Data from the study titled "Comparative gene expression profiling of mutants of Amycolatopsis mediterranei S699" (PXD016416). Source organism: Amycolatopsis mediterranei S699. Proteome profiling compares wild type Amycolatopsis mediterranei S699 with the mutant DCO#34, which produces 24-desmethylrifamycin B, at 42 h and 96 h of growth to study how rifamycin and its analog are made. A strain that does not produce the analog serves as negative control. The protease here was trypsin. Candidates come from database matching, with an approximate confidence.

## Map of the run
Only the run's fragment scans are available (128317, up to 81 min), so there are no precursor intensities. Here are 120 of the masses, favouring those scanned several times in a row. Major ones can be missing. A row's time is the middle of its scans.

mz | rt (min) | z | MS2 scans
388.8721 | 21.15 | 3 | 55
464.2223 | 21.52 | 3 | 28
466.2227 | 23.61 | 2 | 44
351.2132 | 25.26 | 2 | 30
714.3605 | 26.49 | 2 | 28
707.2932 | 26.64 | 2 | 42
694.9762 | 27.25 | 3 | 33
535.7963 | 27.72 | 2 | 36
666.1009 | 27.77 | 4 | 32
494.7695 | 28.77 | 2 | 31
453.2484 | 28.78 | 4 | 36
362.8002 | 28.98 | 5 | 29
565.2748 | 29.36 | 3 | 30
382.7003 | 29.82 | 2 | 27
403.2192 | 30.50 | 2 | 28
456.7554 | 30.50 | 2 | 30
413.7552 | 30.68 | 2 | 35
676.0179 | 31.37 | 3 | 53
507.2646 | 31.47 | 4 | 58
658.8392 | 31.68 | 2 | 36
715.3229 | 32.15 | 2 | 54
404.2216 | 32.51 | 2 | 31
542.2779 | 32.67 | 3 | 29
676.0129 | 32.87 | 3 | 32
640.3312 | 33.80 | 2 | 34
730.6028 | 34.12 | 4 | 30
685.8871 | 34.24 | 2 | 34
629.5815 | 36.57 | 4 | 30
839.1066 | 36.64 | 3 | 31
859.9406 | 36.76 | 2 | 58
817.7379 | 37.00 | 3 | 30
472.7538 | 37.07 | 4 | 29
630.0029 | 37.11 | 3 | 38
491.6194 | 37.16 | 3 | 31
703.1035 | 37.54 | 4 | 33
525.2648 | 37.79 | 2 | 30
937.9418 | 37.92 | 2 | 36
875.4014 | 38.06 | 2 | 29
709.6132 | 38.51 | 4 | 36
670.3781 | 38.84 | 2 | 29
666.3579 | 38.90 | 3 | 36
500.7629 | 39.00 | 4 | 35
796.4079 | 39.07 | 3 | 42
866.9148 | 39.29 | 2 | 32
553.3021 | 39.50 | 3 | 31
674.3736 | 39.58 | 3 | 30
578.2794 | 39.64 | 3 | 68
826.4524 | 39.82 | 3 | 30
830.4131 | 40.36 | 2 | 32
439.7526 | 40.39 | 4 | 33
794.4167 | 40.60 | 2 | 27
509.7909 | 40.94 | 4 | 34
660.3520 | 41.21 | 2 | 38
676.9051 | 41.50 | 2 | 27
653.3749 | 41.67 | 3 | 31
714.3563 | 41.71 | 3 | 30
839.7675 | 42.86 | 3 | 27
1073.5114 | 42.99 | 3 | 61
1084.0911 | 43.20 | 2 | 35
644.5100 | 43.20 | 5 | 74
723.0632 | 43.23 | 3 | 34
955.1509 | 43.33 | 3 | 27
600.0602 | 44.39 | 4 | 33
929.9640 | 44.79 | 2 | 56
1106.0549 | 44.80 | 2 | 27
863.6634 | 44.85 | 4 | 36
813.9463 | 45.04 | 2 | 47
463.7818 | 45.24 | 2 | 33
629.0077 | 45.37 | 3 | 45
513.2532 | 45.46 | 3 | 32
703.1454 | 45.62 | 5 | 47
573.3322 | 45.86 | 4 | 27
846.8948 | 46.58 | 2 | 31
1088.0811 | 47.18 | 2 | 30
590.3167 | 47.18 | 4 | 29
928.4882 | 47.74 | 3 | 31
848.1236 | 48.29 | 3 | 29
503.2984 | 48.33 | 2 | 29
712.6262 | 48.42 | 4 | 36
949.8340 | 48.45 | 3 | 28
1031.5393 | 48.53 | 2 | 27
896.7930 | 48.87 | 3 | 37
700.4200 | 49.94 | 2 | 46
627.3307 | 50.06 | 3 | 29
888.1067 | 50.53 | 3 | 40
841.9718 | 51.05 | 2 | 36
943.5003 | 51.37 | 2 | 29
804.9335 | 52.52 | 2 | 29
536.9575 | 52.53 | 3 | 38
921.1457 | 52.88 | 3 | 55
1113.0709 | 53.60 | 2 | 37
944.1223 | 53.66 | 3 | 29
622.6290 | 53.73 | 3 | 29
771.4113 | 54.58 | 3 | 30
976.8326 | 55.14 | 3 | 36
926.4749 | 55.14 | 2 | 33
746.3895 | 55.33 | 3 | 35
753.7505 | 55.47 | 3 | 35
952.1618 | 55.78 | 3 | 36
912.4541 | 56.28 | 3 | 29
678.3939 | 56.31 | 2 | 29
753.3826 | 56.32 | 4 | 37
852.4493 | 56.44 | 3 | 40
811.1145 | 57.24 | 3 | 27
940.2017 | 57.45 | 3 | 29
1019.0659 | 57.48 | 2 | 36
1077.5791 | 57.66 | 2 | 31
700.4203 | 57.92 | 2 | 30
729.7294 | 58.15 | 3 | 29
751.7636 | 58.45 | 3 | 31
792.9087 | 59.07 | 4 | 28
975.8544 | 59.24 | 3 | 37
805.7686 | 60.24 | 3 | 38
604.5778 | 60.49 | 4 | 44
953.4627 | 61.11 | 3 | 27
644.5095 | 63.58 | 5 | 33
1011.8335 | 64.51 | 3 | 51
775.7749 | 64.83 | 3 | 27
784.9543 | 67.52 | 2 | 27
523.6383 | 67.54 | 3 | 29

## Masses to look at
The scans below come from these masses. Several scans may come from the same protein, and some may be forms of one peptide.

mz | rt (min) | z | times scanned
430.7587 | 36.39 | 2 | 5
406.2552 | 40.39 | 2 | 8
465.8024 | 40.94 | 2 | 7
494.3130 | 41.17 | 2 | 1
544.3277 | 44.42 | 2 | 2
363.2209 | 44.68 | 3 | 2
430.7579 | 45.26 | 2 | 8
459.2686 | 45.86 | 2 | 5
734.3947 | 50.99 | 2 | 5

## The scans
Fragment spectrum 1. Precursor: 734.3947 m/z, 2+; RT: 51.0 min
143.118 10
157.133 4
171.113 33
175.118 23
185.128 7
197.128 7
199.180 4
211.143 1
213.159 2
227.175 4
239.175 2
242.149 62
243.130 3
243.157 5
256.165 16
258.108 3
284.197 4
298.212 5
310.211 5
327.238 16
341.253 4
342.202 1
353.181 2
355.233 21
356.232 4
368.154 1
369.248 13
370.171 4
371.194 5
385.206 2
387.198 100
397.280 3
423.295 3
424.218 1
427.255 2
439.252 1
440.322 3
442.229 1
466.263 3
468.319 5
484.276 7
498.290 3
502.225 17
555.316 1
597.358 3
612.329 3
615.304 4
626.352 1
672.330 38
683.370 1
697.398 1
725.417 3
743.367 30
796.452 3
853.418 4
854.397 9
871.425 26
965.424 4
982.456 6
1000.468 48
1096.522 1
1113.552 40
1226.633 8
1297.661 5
Best hit: VAALLEQAGIDPDR, probability 99%
Assigned peaks:
143.118 10 a2
157.133 4 AL-CO internal
171.113 33 b2
175.118 23 y1
185.128 7 AL internal
197.128 7 ?
199.180 4 LL-CO internal
211.143 1 ?
213.159 2 ?
227.175 4 LL internal
239.175 2 ?
242.149 62 b3
243.130 3 ?
243.157 5 ?
256.165 16 AAL internal
258.108 3 EQ internal
284.197 4 ?
298.212 5 ALL internal
310.211 5 ?
327.238 16 a4
341.253 4 ?
342.202 1 ?
353.181 2 LEQ-H2O internal
355.233 21 b4
356.232 4 ?
368.154 1 ?
369.248 13 AALL internal
370.171 4 y3-NH3
371.194 5 LEQ internal
385.206 2 ?
387.198 100 y3
397.280 3 ?
423.295 3 ?
424.218 1 ?
427.255 2 ALLE internal
439.252 1 ?
440.322 3 a5
442.229 1 LEQA internal
466.263 3 ?
468.319 5 b5
484.276 7 LLEQ internal
498.290 3 ?
502.225 17 y4
555.316 1 ?
597.358 3 b6
612.329 3 ?
615.304 4 y5
626.352 1 ?
672.330 38 y6
683.370 1 ?
697.398 1 ?
725.417 3 b7
743.367 30 y7
796.452 3 b8
853.418 4 y8-H2O
854.397 9 y8-NH3
871.425 26 y8
965.424 4 ?
982.456 6 y9-H2O
1000.468 48 y9
1096.522 1 y10-NH3
1113.552 40 y10
1226.633 8 y11
1297.661 5 y12

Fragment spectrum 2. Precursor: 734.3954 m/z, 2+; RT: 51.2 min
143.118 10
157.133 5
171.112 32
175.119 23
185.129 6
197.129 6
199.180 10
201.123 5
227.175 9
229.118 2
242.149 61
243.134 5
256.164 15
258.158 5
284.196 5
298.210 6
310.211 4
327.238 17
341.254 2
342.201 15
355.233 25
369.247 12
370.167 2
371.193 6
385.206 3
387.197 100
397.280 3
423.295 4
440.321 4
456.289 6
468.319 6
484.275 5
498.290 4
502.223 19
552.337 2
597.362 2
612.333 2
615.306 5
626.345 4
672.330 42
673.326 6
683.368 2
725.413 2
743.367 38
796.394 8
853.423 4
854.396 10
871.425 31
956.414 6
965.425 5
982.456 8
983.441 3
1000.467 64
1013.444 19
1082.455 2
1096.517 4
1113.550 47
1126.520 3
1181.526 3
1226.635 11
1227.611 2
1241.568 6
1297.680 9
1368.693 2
The same precursor as scan 1 and at about the same time. Shared peaks include scan 1's y5, y6, y7, y8, y9, y10, y11 and y12.
Best hit: VAALLEQAGIDPDR, probability 99%
Assigned peaks:
143.118 10 a2
157.133 5 AL-CO internal
171.112 32 b2
175.119 23 y1
185.129 6 AL internal
197.129 6 ?
199.180 10 LL-CO internal
201.123 5 ID-CO internal
227.175 9 LL internal
229.118 2 ID internal
242.149 61 b3
243.134 5 LE internal
256.164 15 AAL internal
258.158 5 ?
284.196 5 ?
298.210 6 ALL internal
310.211 4 ?
327.238 17 a4
341.254 2 ?
342.201 15 ?
355.233 25 b4
369.247 12 AALL internal
370.167 2 y3-NH3
371.193 6 LEQ internal
385.206 3 ?
387.197 100 y3
397.280 3 ?
423.295 4 ?
440.321 4 a5
456.289 6 ?
468.319 6 b5
484.275 5 LLEQ internal
498.290 4 ?
502.223 19 y4
552.337 2 ?
597.362 2 b6
612.333 2 ?
615.306 5 y5
626.345 4 ?
672.330 42 y6
673.326 6 ?
683.368 2 ?
725.413 2 b7
743.367 38 y7
796.394 8 ?
853.423 4 ?
854.396 10 y8-NH3
871.425 31 y8
956.414 6 ?
965.425 5 ?
982.456 8 y9-H2O
983.441 3 y9-NH3
1000.467 64 y9
1013.444 19 ?
1082.455 2 ?
1096.517 4 y10-NH3
1113.550 47 y10
1126.520 3 ?
1181.526 3 ?
1226.635 11 y11
1227.611 2 ?
1241.568 6 ?
1297.680 9 y12
1368.693 2 ?

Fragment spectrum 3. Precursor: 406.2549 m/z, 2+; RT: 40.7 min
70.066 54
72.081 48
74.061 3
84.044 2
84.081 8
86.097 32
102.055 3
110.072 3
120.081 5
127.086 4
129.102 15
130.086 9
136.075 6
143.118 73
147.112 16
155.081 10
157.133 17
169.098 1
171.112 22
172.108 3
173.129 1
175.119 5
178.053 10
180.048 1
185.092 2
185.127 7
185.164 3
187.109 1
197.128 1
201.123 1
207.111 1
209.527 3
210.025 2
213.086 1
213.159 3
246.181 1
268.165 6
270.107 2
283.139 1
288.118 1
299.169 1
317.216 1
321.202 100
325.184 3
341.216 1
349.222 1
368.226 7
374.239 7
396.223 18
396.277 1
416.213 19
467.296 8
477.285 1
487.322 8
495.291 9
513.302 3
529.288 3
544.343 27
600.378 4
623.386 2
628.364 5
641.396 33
Best hit: AVPGLGAVK, probability 99%
Assigned peaks:
70.066 54 imm P
72.081 48 imm V
74.061 3 ?
84.044 2 ?
84.081 8 imm K-NH3
86.097 32 imm L/I
102.055 3 ?
110.072 3 ?
120.081 5 ?
127.086 4 PG-CO internal
129.102 15 y1-H2O
130.086 9 y1-NH3
136.075 6 ?
143.118 73 a2
147.112 16 y1
155.081 10 PG internal
157.133 17 ?
169.098 1 ?
171.112 22 b2
172.108 3 ?
173.129 1 ?
175.119 5 ?
178.053 10 ?
180.048 1 ?
185.092 2 ?
185.127 7 ?
185.164 3 ?
187.109 1 ?
197.128 1 VP internal
201.123 1 ?
207.111 1 ?
209.527 3 ?
210.025 2 ?
213.086 1 ?
213.159 3 ?
246.181 1 y2
268.165 6 b3
270.107 2 ?
283.139 1 ?
288.118 1 ?
299.169 1 GLGA internal
317.216 1 y3
321.202 100 y7++
325.184 3 b4
341.216 1 LGAV internal
349.222 1 ?
368.226 7 ?
374.239 7 y4
396.223 18 PGLGA internal
396.277 1 ?
416.213 19 ?
467.296 8 a6
477.285 1 b6-H2O
487.322 8 y5
495.291 9 b6
513.302 3 ?
529.288 3 ?
544.343 27 y6
600.378 4 ?
623.386 2 ?
628.364 5 ?
641.396 33 y7

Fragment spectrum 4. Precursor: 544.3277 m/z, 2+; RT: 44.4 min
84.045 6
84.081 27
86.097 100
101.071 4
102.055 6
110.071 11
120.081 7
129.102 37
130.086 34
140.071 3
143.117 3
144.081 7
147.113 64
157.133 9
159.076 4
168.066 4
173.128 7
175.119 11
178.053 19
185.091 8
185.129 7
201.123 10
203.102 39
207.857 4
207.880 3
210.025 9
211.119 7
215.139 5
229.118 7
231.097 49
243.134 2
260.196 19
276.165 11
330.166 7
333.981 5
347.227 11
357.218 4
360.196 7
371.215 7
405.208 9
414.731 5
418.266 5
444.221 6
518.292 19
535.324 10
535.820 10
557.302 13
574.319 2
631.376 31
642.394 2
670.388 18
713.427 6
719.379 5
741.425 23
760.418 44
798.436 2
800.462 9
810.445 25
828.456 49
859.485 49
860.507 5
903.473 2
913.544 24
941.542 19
Best hit: ARSELLASIK, probability 99%
Assigned peaks:
84.045 6 imm E-H2O
84.081 27 imm K-NH3
86.097 100 imm L/I
101.071 4 ?
102.055 6 imm E
110.071 11 ?
120.081 7 ?
129.102 37 y1-H2O
130.086 34 y1-NH3
140.071 3 ?
143.117 3 ?
144.081 7 ?
147.113 64 y1
157.133 9 LA-CO internal
159.076 4 AS internal
168.066 4 ?
173.128 7 SI-CO internal
175.119 11 ?
178.053 19 ?
185.091 8 ?
185.129 7 LA internal
201.123 10 SI internal
203.102 39 ?
207.857 4 ?
207.880 3 ?
210.025 9 ?
211.119 7 b2-NH3
215.139 5 EL-CO internal
229.118 7 ?
231.097 49 ?
243.134 2 EL internal
260.196 19 y2
276.165 11 ?
330.166 7 SEL internal
333.981 5 ?
347.227 11 y3
357.218 4 ?
360.196 7 ?
371.215 7 b7++
405.208 9 ?
414.731 5 b8++
418.266 5 y4
444.221 6 b4
518.292 19 ?
535.324 10 precursor-H2O++
535.820 10 ?
557.302 13 b5
574.319 2 ?
631.376 31 ?
642.394 2 a6
670.388 18 b6
713.427 6 a7
719.379 5 ?
741.425 23 b7
760.418 44 ?
798.436 2 ?
800.462 9 a8
810.445 25 b8-H2O
828.456 49 b8
859.485 49 ?
860.507 5 y8
903.473 2 ?
913.544 24 a9
941.542 19 b9

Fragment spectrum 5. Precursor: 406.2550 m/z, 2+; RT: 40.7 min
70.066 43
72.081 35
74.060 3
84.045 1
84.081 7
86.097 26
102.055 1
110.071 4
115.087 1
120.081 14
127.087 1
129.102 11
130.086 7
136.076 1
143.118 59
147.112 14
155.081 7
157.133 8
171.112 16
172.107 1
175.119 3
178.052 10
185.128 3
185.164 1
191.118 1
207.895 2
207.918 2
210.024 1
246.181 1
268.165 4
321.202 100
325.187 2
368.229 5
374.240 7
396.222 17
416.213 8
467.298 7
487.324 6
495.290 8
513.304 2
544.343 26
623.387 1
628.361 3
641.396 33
The same precursor as scan 3 and at about the same time. The peaks in common include scan 3's b6, y1, y2, y4, y5, y6, y7 and y7++.
Best hit: AVPGLGAVK, probability 99%
Assigned peaks:
70.066 43 imm P
72.081 35 imm V
74.060 3 ?
84.045 1 ?
84.081 7 imm K-NH3
86.097 26 imm L/I
102.055 1 ?
110.071 4 ?
115.087 1 ?
120.081 14 ?
127.087 1 PG-CO internal
129.102 11 y1-H2O
130.086 7 y1-NH3
136.076 1 ?
143.118 59 a2
147.112 14 y1
155.081 7 PG internal
157.133 8 ?
171.112 16 b2
172.107 1 ?
175.119 3 ?
178.052 10 ?
185.128 3 ?
185.164 1 ?
191.118 1 ?
207.895 2 ?
207.918 2 ?
210.024 1 ?
246.181 1 y2
268.165 4 b3
321.202 100 y7++
325.187 2 b4
368.229 5 ?
374.240 7 y4
396.222 17 PGLGA internal
416.213 8 ?
467.298 7 a6
487.324 6 y5
495.290 8 b6
513.304 2 ?
544.343 26 y6
623.387 1 ?
628.361 3 ?
641.396 33 y7

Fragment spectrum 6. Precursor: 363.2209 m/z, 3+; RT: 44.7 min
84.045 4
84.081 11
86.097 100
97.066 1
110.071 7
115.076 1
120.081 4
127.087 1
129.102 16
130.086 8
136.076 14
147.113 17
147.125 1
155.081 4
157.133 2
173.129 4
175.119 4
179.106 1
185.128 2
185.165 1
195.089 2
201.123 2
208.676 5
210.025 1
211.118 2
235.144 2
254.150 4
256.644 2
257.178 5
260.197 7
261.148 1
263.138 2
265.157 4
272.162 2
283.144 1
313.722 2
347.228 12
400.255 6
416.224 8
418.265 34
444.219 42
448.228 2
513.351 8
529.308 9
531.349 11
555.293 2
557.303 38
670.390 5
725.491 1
Same neutral mass as scan 4, in a different charge state and at about the same time. Shared peaks include scan 4's b4, b5, b6, y1, y2, y3 and y4.
Best hit: ARSELLASIK, probability 99%
Assigned peaks:
84.045 4 imm E-H2O
84.081 11 imm K-NH3
86.097 100 imm L/I
97.066 1 ?
110.071 7 ?
115.076 1 ?
120.081 4 ?
127.087 1 ?
129.102 16 y1-H2O
130.086 8 y1-NH3
136.076 14 ?
147.113 17 y1
147.125 1 ?
155.081 4 ?
157.133 2 LA-CO internal
173.129 4 ?
175.119 4 ?
179.106 1 ?
185.128 2 LA internal
185.165 1 ?
195.089 2 ?
201.123 2 y4-NH3++
208.676 5 ?
210.025 1 ?
211.118 2 b2-NH3
235.144 2 ?
254.150 4 LAS-H2O internal
256.644 2 ?
257.178 5 ?
260.197 7 y2
261.148 1 ?
263.138 2 ?
265.157 4 ?
272.162 2 LAS internal
283.144 1 ?
313.722 2 ?
347.228 12 y3
400.255 6 y4-H2O
416.224 8 a4
418.265 34 y4
444.219 42 b4
448.228 2 ?
513.351 8 ?
529.308 9 a5
531.349 11 y5
555.293 2 ?
557.303 38 b5
670.390 5 b6
725.491 1 ?

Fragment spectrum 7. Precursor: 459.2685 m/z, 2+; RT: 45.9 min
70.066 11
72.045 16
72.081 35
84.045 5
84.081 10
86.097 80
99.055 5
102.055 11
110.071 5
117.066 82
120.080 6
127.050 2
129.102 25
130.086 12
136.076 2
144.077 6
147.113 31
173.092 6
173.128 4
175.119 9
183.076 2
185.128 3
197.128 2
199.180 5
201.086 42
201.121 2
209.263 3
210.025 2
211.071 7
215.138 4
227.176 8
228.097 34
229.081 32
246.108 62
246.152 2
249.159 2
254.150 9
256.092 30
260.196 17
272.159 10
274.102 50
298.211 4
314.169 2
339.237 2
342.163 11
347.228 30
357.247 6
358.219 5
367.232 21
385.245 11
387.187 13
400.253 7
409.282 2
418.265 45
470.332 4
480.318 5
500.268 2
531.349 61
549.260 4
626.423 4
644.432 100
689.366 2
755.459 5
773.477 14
Against scan 4, this peptide measures about 170.12 Da lighter. Recurring here: that scan's y1, y2, y3 and y4. Shifted by that mass: that scan's b4 to 274.102 (b2 here), b5 to 387.187 (b3 here), b6 to 500.268 (b4 here).
Best hit: (+57.02)-SELLASIK, probability 80%; alternatively none of these, probability 20%
Assigned peaks:
70.066 11 ?
72.045 16 ?
72.081 35 ?
84.045 5 imm E-H2O
84.081 10 imm K-NH3
86.097 80 imm L/I
99.055 5 ?
102.055 11 imm E
110.071 5 ?
117.066 82 a1
120.080 6 ?
127.050 2 ?
129.102 25 y1-H2O
130.086 12 y1-NH3
136.076 2 ?
144.077 6 ?
147.113 31 y1
173.092 6 ?
173.128 4 ?
175.119 9 ?
183.076 2 ?
185.128 3 LA internal
197.128 2 ?
199.180 5 LL-CO internal
201.086 42 ?
201.121 2 y4-NH3++
209.263 3 ?
210.025 2 ?
211.071 7 ?
215.138 4 ?
227.176 8 LL internal
228.097 34 ?
229.081 32 ?
246.108 62 a2
246.152 2 ?
249.159 2 ?
254.150 9 LAS-H2O internal
256.092 30 b2-H2O
260.196 17 y2
272.159 10 LAS internal
274.102 50 b2
298.211 4 LLA internal
314.169 2 ?
339.237 2 ?
342.163 11 ?
347.228 30 y3
357.247 6 ?
358.219 5 ?
367.232 21 ?
385.245 11 LLAS internal
387.187 13 b3
400.253 7 y4-H2O
409.282 2 ?
418.265 45 y4
470.332 4 ?
480.318 5 ?
500.268 2 b4
531.349 61 y5
549.260 4 ?
626.423 4 y6-H2O
644.432 100 y6
689.366 2 ?
755.459 5 y7-H2O
773.477 14 y7

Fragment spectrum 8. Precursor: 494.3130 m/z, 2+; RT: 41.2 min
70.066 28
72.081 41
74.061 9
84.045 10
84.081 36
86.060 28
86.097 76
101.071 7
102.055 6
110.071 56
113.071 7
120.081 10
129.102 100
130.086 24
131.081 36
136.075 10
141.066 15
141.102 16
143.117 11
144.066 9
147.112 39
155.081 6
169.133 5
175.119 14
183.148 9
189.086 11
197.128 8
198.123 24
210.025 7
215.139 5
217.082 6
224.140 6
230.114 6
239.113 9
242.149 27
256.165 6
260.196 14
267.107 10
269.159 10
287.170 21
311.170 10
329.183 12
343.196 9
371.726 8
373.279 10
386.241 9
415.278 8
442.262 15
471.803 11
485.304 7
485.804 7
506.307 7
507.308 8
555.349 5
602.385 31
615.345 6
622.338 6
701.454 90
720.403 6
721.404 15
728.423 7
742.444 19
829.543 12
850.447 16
Best hit: (+57.02)-TKVTQLLK, probability 85%; alternatively none of these, probability 15%
Assigned peaks:
70.066 28 ?
72.081 41 imm V
74.061 9 imm T
84.045 10 imm Q-NH3
84.081 36 imm K-NH3
86.060 28 ?
86.097 76 imm L/I
101.071 7 imm Q
102.055 6 ?
110.071 56 ?
113.071 7 ?
120.081 10 ?
129.102 100 y1-H2O
130.086 24 y1-NH3
131.081 36 a1
136.075 10 ?
141.066 15 ?
141.102 16 ?
143.117 11 ?
144.066 9 ?
147.112 39 y1
155.081 6 ?
169.133 5 ?
175.119 14 ?
183.148 9 ?
189.086 11 ?
197.128 8 ?
198.123 24 ?
210.025 7 ?
215.139 5 ?
217.082 6 ?
224.140 6 ?
230.114 6 TQ internal
239.113 9 ?
242.149 27 QL internal
256.165 6 ?
260.196 14 y2
267.107 10 ?
269.159 10 b2-H2O
287.170 21 b2
311.170 10 VTQ-H2O internal
329.183 12 VTQ internal
343.196 9 TQL internal
371.726 8 ?
373.279 10 y3
386.241 9 b3
415.278 8 y7++
442.262 15 VTQL internal
471.803 11 ?
485.304 7 precursor-H2O++
485.804 7 precursor-NH3++
506.307 7 ?
507.308 8 ?
555.349 5 ?
602.385 31 y5
615.345 6 b5
622.338 6 ?
701.454 90 y6
720.403 6 ?
721.404 15 ?
728.423 7 b6
742.444 19 ?
829.543 12 y7
850.447 16 ?

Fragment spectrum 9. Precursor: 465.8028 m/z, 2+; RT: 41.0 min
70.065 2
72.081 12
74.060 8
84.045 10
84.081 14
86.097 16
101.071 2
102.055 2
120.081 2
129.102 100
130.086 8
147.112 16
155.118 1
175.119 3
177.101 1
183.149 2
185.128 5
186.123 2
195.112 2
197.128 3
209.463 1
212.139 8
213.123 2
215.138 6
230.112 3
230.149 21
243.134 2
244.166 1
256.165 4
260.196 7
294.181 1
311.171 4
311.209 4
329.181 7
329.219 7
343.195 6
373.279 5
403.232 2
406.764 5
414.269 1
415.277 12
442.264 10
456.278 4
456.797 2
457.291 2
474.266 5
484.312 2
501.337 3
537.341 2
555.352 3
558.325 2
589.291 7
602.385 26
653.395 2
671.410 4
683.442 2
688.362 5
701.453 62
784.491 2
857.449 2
Against scan 8, the neutral mass is about 57.02 Da lighter. Recurring here: scan 8's y1, y2, y3, y5, y6 and y7++. Moved by the same mass: that scan's b2 to 230.149, b3 to 329.219, b5 to 558.325, b6 to 671.410.
Best hit: TKVTQLLK, probability 99%
Assigned peaks:
70.065 2 ?
72.081 12 imm V
74.060 8 a1
84.045 10 imm Q-NH3
84.081 14 imm K-NH3
86.097 16 imm L/I
101.071 2 imm Q
102.055 2 ?
120.081 2 ?
129.102 100 y1-H2O
130.086 8 y1-NH3
147.112 16 y1
155.118 1 ?
175.119 3 ?
177.101 1 ?
183.149 2 ?
185.128 5 ?
186.123 2 ?
195.112 2 ?
197.128 3 ?
209.463 1 ?
212.139 8 b2-H2O
213.123 2 b2-NH3
215.138 6 ?
230.112 3 TQ internal
230.149 21 b2
243.134 2 ?
244.166 1 ?
256.165 4 ?
260.196 7 y2
294.181 1 ?
311.171 4 VTQ-H2O internal
311.209 4 b3-H2O
329.181 7 VTQ internal
329.219 7 b3
343.195 6 TQL internal
373.279 5 y3
403.232 2 ?
406.764 5 y7-NH3++
414.269 1 ?
415.277 12 y7++
442.264 10 VTQL internal
456.278 4 TQLL internal
456.797 2 precursor-H2O++
457.291 2 precursor-NH3++
474.266 5 ?
484.312 2 y4-NH3
501.337 3 y4
537.341 2 ?
555.352 3 ?
558.325 2 b5
589.291 7 ?
602.385 26 y5
653.395 2 b6-H2O
671.410 4 b6
683.442 2 y6-H2O
688.362 5 ?
701.453 62 y6
784.491 2 b7
857.449 2 ?

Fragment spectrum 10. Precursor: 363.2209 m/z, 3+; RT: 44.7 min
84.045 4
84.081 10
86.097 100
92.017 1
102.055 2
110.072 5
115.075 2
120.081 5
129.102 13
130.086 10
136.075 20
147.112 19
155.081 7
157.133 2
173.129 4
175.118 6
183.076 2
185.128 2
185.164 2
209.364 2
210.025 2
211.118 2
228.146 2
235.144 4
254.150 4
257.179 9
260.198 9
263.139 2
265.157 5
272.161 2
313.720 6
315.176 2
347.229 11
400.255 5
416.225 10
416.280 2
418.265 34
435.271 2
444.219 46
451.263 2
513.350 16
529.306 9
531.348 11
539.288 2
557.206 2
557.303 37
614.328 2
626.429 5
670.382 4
The same precursor as scan 6 and at about the same time. The peaks in common include that scan's b4, b5, b6, y1, y2, y3, y4 and y5.
Best hit: ARSELLASIK, probability 99%
Assigned peaks:
84.045 4 imm E-H2O
84.081 10 imm K-NH3
86.097 100 imm L/I
92.017 1 ?
102.055 2 imm E
110.072 5 ?
115.075 2 ?
120.081 5 ?
129.102 13 y1-H2O
130.086 10 y1-NH3
136.075 20 ?
147.112 19 y1
155.081 7 ?
157.133 2 LA-CO internal
173.129 4 ?
175.118 6 ?
183.076 2 ?
185.128 2 LA internal
185.164 2 ?
209.364 2 ?
210.025 2 ?
211.118 2 b2-NH3
228.146 2 b2
235.144 4 ?
254.150 4 LAS-H2O internal
257.179 9 ?
260.198 9 y2
263.139 2 ?
265.157 5 ?
272.161 2 LAS internal
313.720 6 ?
315.176 2 b3
347.229 11 y3
400.255 5 y4-H2O
416.225 10 a4
416.280 2 ?
418.265 34 y4
435.271 2 ?
444.219 46 b4
451.263 2 ?
513.350 16 ?
529.306 9 a5
531.348 11 y5
539.288 2 b5-H2O
557.206 2 ?
557.303 37 b5
614.328 2 ?
626.429 5 y6-H2O
670.382 4 b6

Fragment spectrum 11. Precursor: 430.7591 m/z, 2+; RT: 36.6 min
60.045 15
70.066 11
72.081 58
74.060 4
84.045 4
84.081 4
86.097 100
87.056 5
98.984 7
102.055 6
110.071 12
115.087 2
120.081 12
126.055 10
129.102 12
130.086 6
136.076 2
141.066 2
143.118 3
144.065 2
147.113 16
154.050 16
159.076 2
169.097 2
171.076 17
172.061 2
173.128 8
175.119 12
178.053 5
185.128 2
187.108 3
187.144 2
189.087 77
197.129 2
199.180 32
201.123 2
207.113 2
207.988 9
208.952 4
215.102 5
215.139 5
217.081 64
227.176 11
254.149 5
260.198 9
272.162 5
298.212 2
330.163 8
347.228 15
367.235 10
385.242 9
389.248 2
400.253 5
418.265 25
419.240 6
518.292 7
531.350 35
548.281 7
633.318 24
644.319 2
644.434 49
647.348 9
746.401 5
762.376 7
Compared with scan 4, the neutral mass is about 227.14 Da lighter. The peaks in common include that scan's y1, y2, y3 and y4. Shifted by that mass: scan 4's b4 to 217.081 (b2 here), b5 to 330.163 (b3 here).
Best hit: SELLASIK, probability 99%
Assigned peaks:
60.045 15 a1
70.066 11 ?
72.081 58 ?
74.060 4 ?
84.045 4 imm E-H2O
84.081 4 imm K-NH3
86.097 100 imm L/I
87.056 5 ?
98.984 7 ?
102.055 6 imm E
110.071 12 ?
115.087 2 ?
120.081 12 ?
126.055 10 ?
129.102 12 y1-H2O
130.086 6 y1-NH3
136.076 2 ?
141.066 2 AS-H2O internal
143.118 3 ?
144.065 2 ?
147.113 16 y1
154.050 16 ?
159.076 2 AS internal
169.097 2 ?
171.076 17 ?
172.061 2 ?
173.128 8 ?
175.119 12 ?
178.053 5 ?
185.128 2 LA internal
187.108 3 ?
187.144 2 ?
189.087 77 a2
197.129 2 ?
199.180 32 ?
201.123 2 y4-NH3++
207.113 2 ?
207.988 9 ?
208.952 4 ?
215.102 5 ?
215.139 5 ?
217.081 64 b2
227.176 11 ?
254.149 5 LAS-H2O internal
260.198 9 y2
272.162 5 LAS internal
298.212 2 LLA internal
330.163 8 b3
347.228 15 y3
367.235 10 ?
385.242 9 LLAS internal
389.248 2 ?
400.253 5 y4-H2O
418.265 25 y4
419.240 6 ?
518.292 7 ?
531.350 35 y5
548.281 7 ?
633.318 24 ?
644.319 2 ?
644.434 49 y6
647.348 9 ?
746.401 5 ?
762.376 7 ?
Likely co-fragmented peptide: LLDELTR (2+, m/z 430.25): y1 175.119, b2 227.176, y3 389.248, y4 518.292, y5 633.318, y6 746.401

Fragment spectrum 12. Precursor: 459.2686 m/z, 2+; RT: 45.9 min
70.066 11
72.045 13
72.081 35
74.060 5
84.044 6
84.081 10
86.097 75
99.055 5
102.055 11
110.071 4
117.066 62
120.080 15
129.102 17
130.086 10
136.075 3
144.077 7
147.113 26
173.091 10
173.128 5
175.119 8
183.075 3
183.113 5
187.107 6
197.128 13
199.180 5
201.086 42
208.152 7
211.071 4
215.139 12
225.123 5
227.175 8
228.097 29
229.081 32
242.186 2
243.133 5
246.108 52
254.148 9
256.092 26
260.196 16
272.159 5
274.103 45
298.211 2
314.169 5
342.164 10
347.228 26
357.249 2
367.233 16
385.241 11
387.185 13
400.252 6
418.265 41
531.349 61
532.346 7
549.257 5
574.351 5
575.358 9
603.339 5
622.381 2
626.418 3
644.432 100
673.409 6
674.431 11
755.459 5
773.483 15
Compared with scan 11, the neutral mass is about 57.02 Da heavier. Shared peaks include that scan's y1, y2, y3, y4, y5 and y6. Shifted by that mass: that scan's b2 to 274.103, b3 to 387.185.
Best hit: (+57.02)-SELLASIK, probability 65%; alternatively SE(+57.02)LLASIK, probability 5%; alternatively none of these, probability 30%
The fragments leave the site open.
Assigned peaks (top candidate):
70.066 11 ?
72.045 13 ?
72.081 35 ?
74.060 5 ?
84.044 6 imm E-H2O
84.081 10 imm K-NH3
86.097 75 imm L/I
99.055 5 ?
102.055 11 imm E
110.071 4 ?
117.066 62 a1
120.080 15 ?
129.102 17 y1-H2O
130.086 10 y1-NH3
136.075 3 ?
144.077 7 ?
147.113 26 y1
173.091 10 ?
173.128 5 ?
175.119 8 ?
183.075 3 ?
183.113 5 ?
187.107 6 ?
197.128 13 ?
199.180 5 LL-CO internal
201.086 42 ?
208.152 7 ?
211.071 4 ?
215.139 12 EL-CO internal
225.123 5 EL-H2O internal
227.175 8 LL internal
228.097 29 ?
229.081 32 ?
242.186 2 y2-H2O
243.133 5 EL internal
246.108 52 a2
254.148 9 LAS-H2O internal
256.092 26 b2-H2O
260.196 16 y2
272.159 5 LAS internal
274.103 45 b2
298.211 2 LLA internal
314.169 5 ?
342.164 10 ?
347.228 26 y3
357.249 2 ?
367.233 16 ?
385.241 11 LLAS internal
387.185 13 b3
400.252 6 y4-H2O
418.265 41 y4
531.349 61 y5
532.346 7 ?
549.257 5 ?
574.351 5 ?
575.358 9 ?
603.339 5 ?
622.381 2 ?
626.418 3 y6-H2O
644.432 100 y6
673.409 6 ?
674.431 11 ?
755.459 5 y7-H2O
773.483 15 ?

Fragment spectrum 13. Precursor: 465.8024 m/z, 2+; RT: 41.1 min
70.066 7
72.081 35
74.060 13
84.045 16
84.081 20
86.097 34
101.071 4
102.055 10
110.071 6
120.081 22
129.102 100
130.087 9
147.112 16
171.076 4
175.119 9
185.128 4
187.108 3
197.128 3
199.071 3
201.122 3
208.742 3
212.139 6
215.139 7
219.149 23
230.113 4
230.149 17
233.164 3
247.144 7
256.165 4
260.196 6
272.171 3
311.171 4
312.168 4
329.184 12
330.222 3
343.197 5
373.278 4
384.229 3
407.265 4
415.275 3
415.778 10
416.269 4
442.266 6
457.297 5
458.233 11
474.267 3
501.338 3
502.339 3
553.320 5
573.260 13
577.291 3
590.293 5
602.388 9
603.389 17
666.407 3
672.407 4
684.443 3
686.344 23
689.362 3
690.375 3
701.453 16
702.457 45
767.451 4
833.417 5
Same precursor as scan 9 and at about the same time. The peaks in common include scan 9's b2, y1, y2, y3, y4, y5, y6 and y7++.
Best hit: TKVTQLLK, probability 99%
Assigned peaks:
70.066 7 ?
72.081 35 imm V
74.060 13 a1
84.045 16 imm Q-NH3
84.081 20 imm K-NH3
86.097 34 imm L/I
101.071 4 imm Q
102.055 10 ?
110.071 6 ?
120.081 22 ?
129.102 100 y1-H2O
130.087 9 y1-NH3
147.112 16 y1
171.076 4 ?
175.119 9 ?
185.128 4 ?
187.108 3 ?
197.128 3 ?
199.071 3 ?
201.122 3 ?
208.742 3 ?
212.139 6 b2-H2O
215.139 7 ?
219.149 23 ?
230.113 4 ?
230.149 17 b2
233.164 3 ?
247.144 7 ?
256.165 4 ?
260.196 6 y2
272.171 3 ?
311.171 4 ?
312.168 4 ?
329.184 12 ?
330.222 3 ?
343.197 5 TQL internal
373.278 4 y3
384.229 3 ?
407.265 4 ?
415.275 3 y7++
415.778 10 ?
416.269 4 ?
442.266 6 VTQL internal
457.297 5 ?
458.233 11 ?
474.267 3 ?
501.338 3 y4
502.339 3 ?
553.320 5 ?
573.260 13 ?
577.291 3 ?
590.293 5 ?
602.388 9 y5
603.389 17 ?
666.407 3 ?
672.407 4 ?
684.443 3 ?
686.344 23 ?
689.362 3 ?
690.375 3 ?
701.453 16 y6
702.457 45 ?
767.451 4 ?
833.417 5 ?

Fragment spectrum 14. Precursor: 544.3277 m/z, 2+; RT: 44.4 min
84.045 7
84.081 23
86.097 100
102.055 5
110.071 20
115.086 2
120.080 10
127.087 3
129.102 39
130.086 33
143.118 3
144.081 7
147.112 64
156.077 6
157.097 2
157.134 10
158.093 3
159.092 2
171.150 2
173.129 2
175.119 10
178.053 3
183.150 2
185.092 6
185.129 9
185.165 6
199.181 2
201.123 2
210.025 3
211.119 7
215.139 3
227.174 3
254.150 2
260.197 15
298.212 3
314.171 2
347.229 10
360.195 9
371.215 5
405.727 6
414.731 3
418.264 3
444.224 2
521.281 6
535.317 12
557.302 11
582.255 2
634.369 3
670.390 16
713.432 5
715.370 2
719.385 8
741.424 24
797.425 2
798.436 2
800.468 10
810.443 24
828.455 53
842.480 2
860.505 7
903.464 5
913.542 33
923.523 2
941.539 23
Same precursor as scan 4 and at about the same time. Recurring here: that scan's b8, b8++, b9, y1, y2, y3, y4 and y8.
Best hit: ARSELLASIK, probability 99%
Assigned peaks:
84.045 7 imm E-H2O
84.081 23 imm K-NH3
86.097 100 imm L/I
102.055 5 imm E
110.071 20 ?
115.086 2 ?
120.080 10 ?
127.087 3 ?
129.102 39 y1-H2O
130.086 33 y1-NH3
143.118 3 ?
144.081 7 ?
147.112 64 y1
156.077 6 ?
157.097 2 ?
157.134 10 LA-CO internal
158.093 3 ?
159.092 2 ?
171.150 2 ?
173.129 2 SI-CO internal
175.119 10 ?
178.053 3 ?
183.150 2 ?
185.092 6 ?
185.129 9 LA internal
185.165 6 ?
199.181 2 LL-CO internal
201.123 2 SI internal
210.025 3 ?
211.119 7 b2-NH3
215.139 3 ?
227.174 3 LL internal
254.150 2 ?
260.197 15 y2
298.212 3 LLA internal
314.171 2 ?
347.229 10 y3
360.195 9 ?
371.215 5 b7++
405.727 6 b8-H2O++
414.731 3 b8++
418.264 3 y4
444.224 2 b4
521.281 6 ?
535.317 12 precursor-H2O++
557.302 11 b5
582.255 2 ?
634.369 3 ?
670.390 16 b6
713.432 5 a7
715.370 2 ?
719.385 8 ?
741.424 24 b7
797.425 2 ?
798.436 2 ?
800.468 10 ?
810.443 24 b8-H2O
828.455 53 b8
842.480 2 ?
860.505 7 y8
903.464 5 ?
913.542 33 a9
923.523 2 b9-H2O
941.539 23 b9

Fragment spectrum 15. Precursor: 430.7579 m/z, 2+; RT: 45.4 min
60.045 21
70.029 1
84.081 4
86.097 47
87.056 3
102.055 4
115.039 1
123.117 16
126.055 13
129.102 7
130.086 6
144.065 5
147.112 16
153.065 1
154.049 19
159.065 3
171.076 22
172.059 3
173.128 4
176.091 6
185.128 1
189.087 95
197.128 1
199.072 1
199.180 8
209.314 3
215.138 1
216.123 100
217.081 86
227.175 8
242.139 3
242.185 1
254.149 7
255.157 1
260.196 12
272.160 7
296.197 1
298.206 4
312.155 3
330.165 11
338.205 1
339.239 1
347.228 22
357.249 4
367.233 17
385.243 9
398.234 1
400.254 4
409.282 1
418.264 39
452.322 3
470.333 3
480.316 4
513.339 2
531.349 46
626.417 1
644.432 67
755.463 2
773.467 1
Same precursor as scan 11, but 9 min later. Shared peaks include that scan's b2, b3, y1, y2, y3, y4, y5 and y6.
Best hit: SELLASIK, probability 99%
Assigned peaks:
60.045 21 a1
70.029 1 ?
84.081 4 imm K-NH3
86.097 47 imm L/I
87.056 3 ?
102.055 4 imm E
115.039 1 ?
123.117 16 ?
126.055 13 ?
129.102 7 y1-H2O
130.086 6 y1-NH3
144.065 5 ?
147.112 16 y1
153.065 1 ?
154.049 19 ?
159.065 3 ?
171.076 22 ?
172.059 3 ?
173.128 4 ?
176.091 6 ?
185.128 1 LA internal
189.087 95 a2
197.128 1 ?
199.072 1 b2-H2O
199.180 8 LL-CO internal
209.314 3 ?
215.138 1 ?
216.123 100 ?
217.081 86 b2
227.175 8 LL internal
242.139 3 ?
242.185 1 y2-H2O
254.149 7 LAS-H2O internal
255.157 1 ?
260.196 12 y2
272.160 7 LAS internal
296.197 1 ?
298.206 4 ?
312.155 3 b3-H2O
330.165 11 b3
338.205 1 ?
339.239 1 ?
347.228 22 y3
357.249 4 ?
367.233 17 ?
385.243 9 LLAS internal
398.234 1 ?
400.254 4 y4-H2O
409.282 1 ?
418.264 39 y4
452.322 3 ?
470.333 3 ?
480.316 4 ?
513.339 2 y5-H2O
531.349 46 y5
626.417 1 y6-H2O
644.432 67 y6
755.463 2 y7-H2O
773.467 1 y7

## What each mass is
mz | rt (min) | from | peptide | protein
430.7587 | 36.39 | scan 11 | SELLASIK | Integration host factor (A0A9R0UDS7)
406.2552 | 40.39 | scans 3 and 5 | AVPGLGAVK | Integration host factor (A0A9R0UDS7)
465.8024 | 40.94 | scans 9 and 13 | TKVTQLLK | Integration host factor (A0A9R0UDS7)
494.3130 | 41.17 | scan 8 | (+57.02)-TKVTQLLK | Integration host factor (A0A9R0UDS7)
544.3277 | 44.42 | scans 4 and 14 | ARSELLASIK | Integration host factor (A0A9R0UDS7)
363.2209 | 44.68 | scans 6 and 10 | ARSELLASIK | Integration host factor (A0A9R0UDS7)
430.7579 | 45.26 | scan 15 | SELLASIK | Integration host factor (A0A9R0UDS7)
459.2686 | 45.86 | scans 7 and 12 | (+57.02)-SELLASIK (uncertain) | Integration host factor (A0A9R0UDS7), if the peptide is right
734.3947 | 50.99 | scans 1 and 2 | VAALLEQAGIDPDR | Integration host factor (A0A9R0UDS7)

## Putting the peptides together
- Scans 1, 2, 3, 4, 5, 6, 8, 9, 10, 11, 13, 14 and 15: 5 peptides of Integration host factor (RAM_43155, A0A9R0UDS7). These scans cover residues 10-19 and 41-71 of its 89 residues. Scans 7 and 12 may belong here too.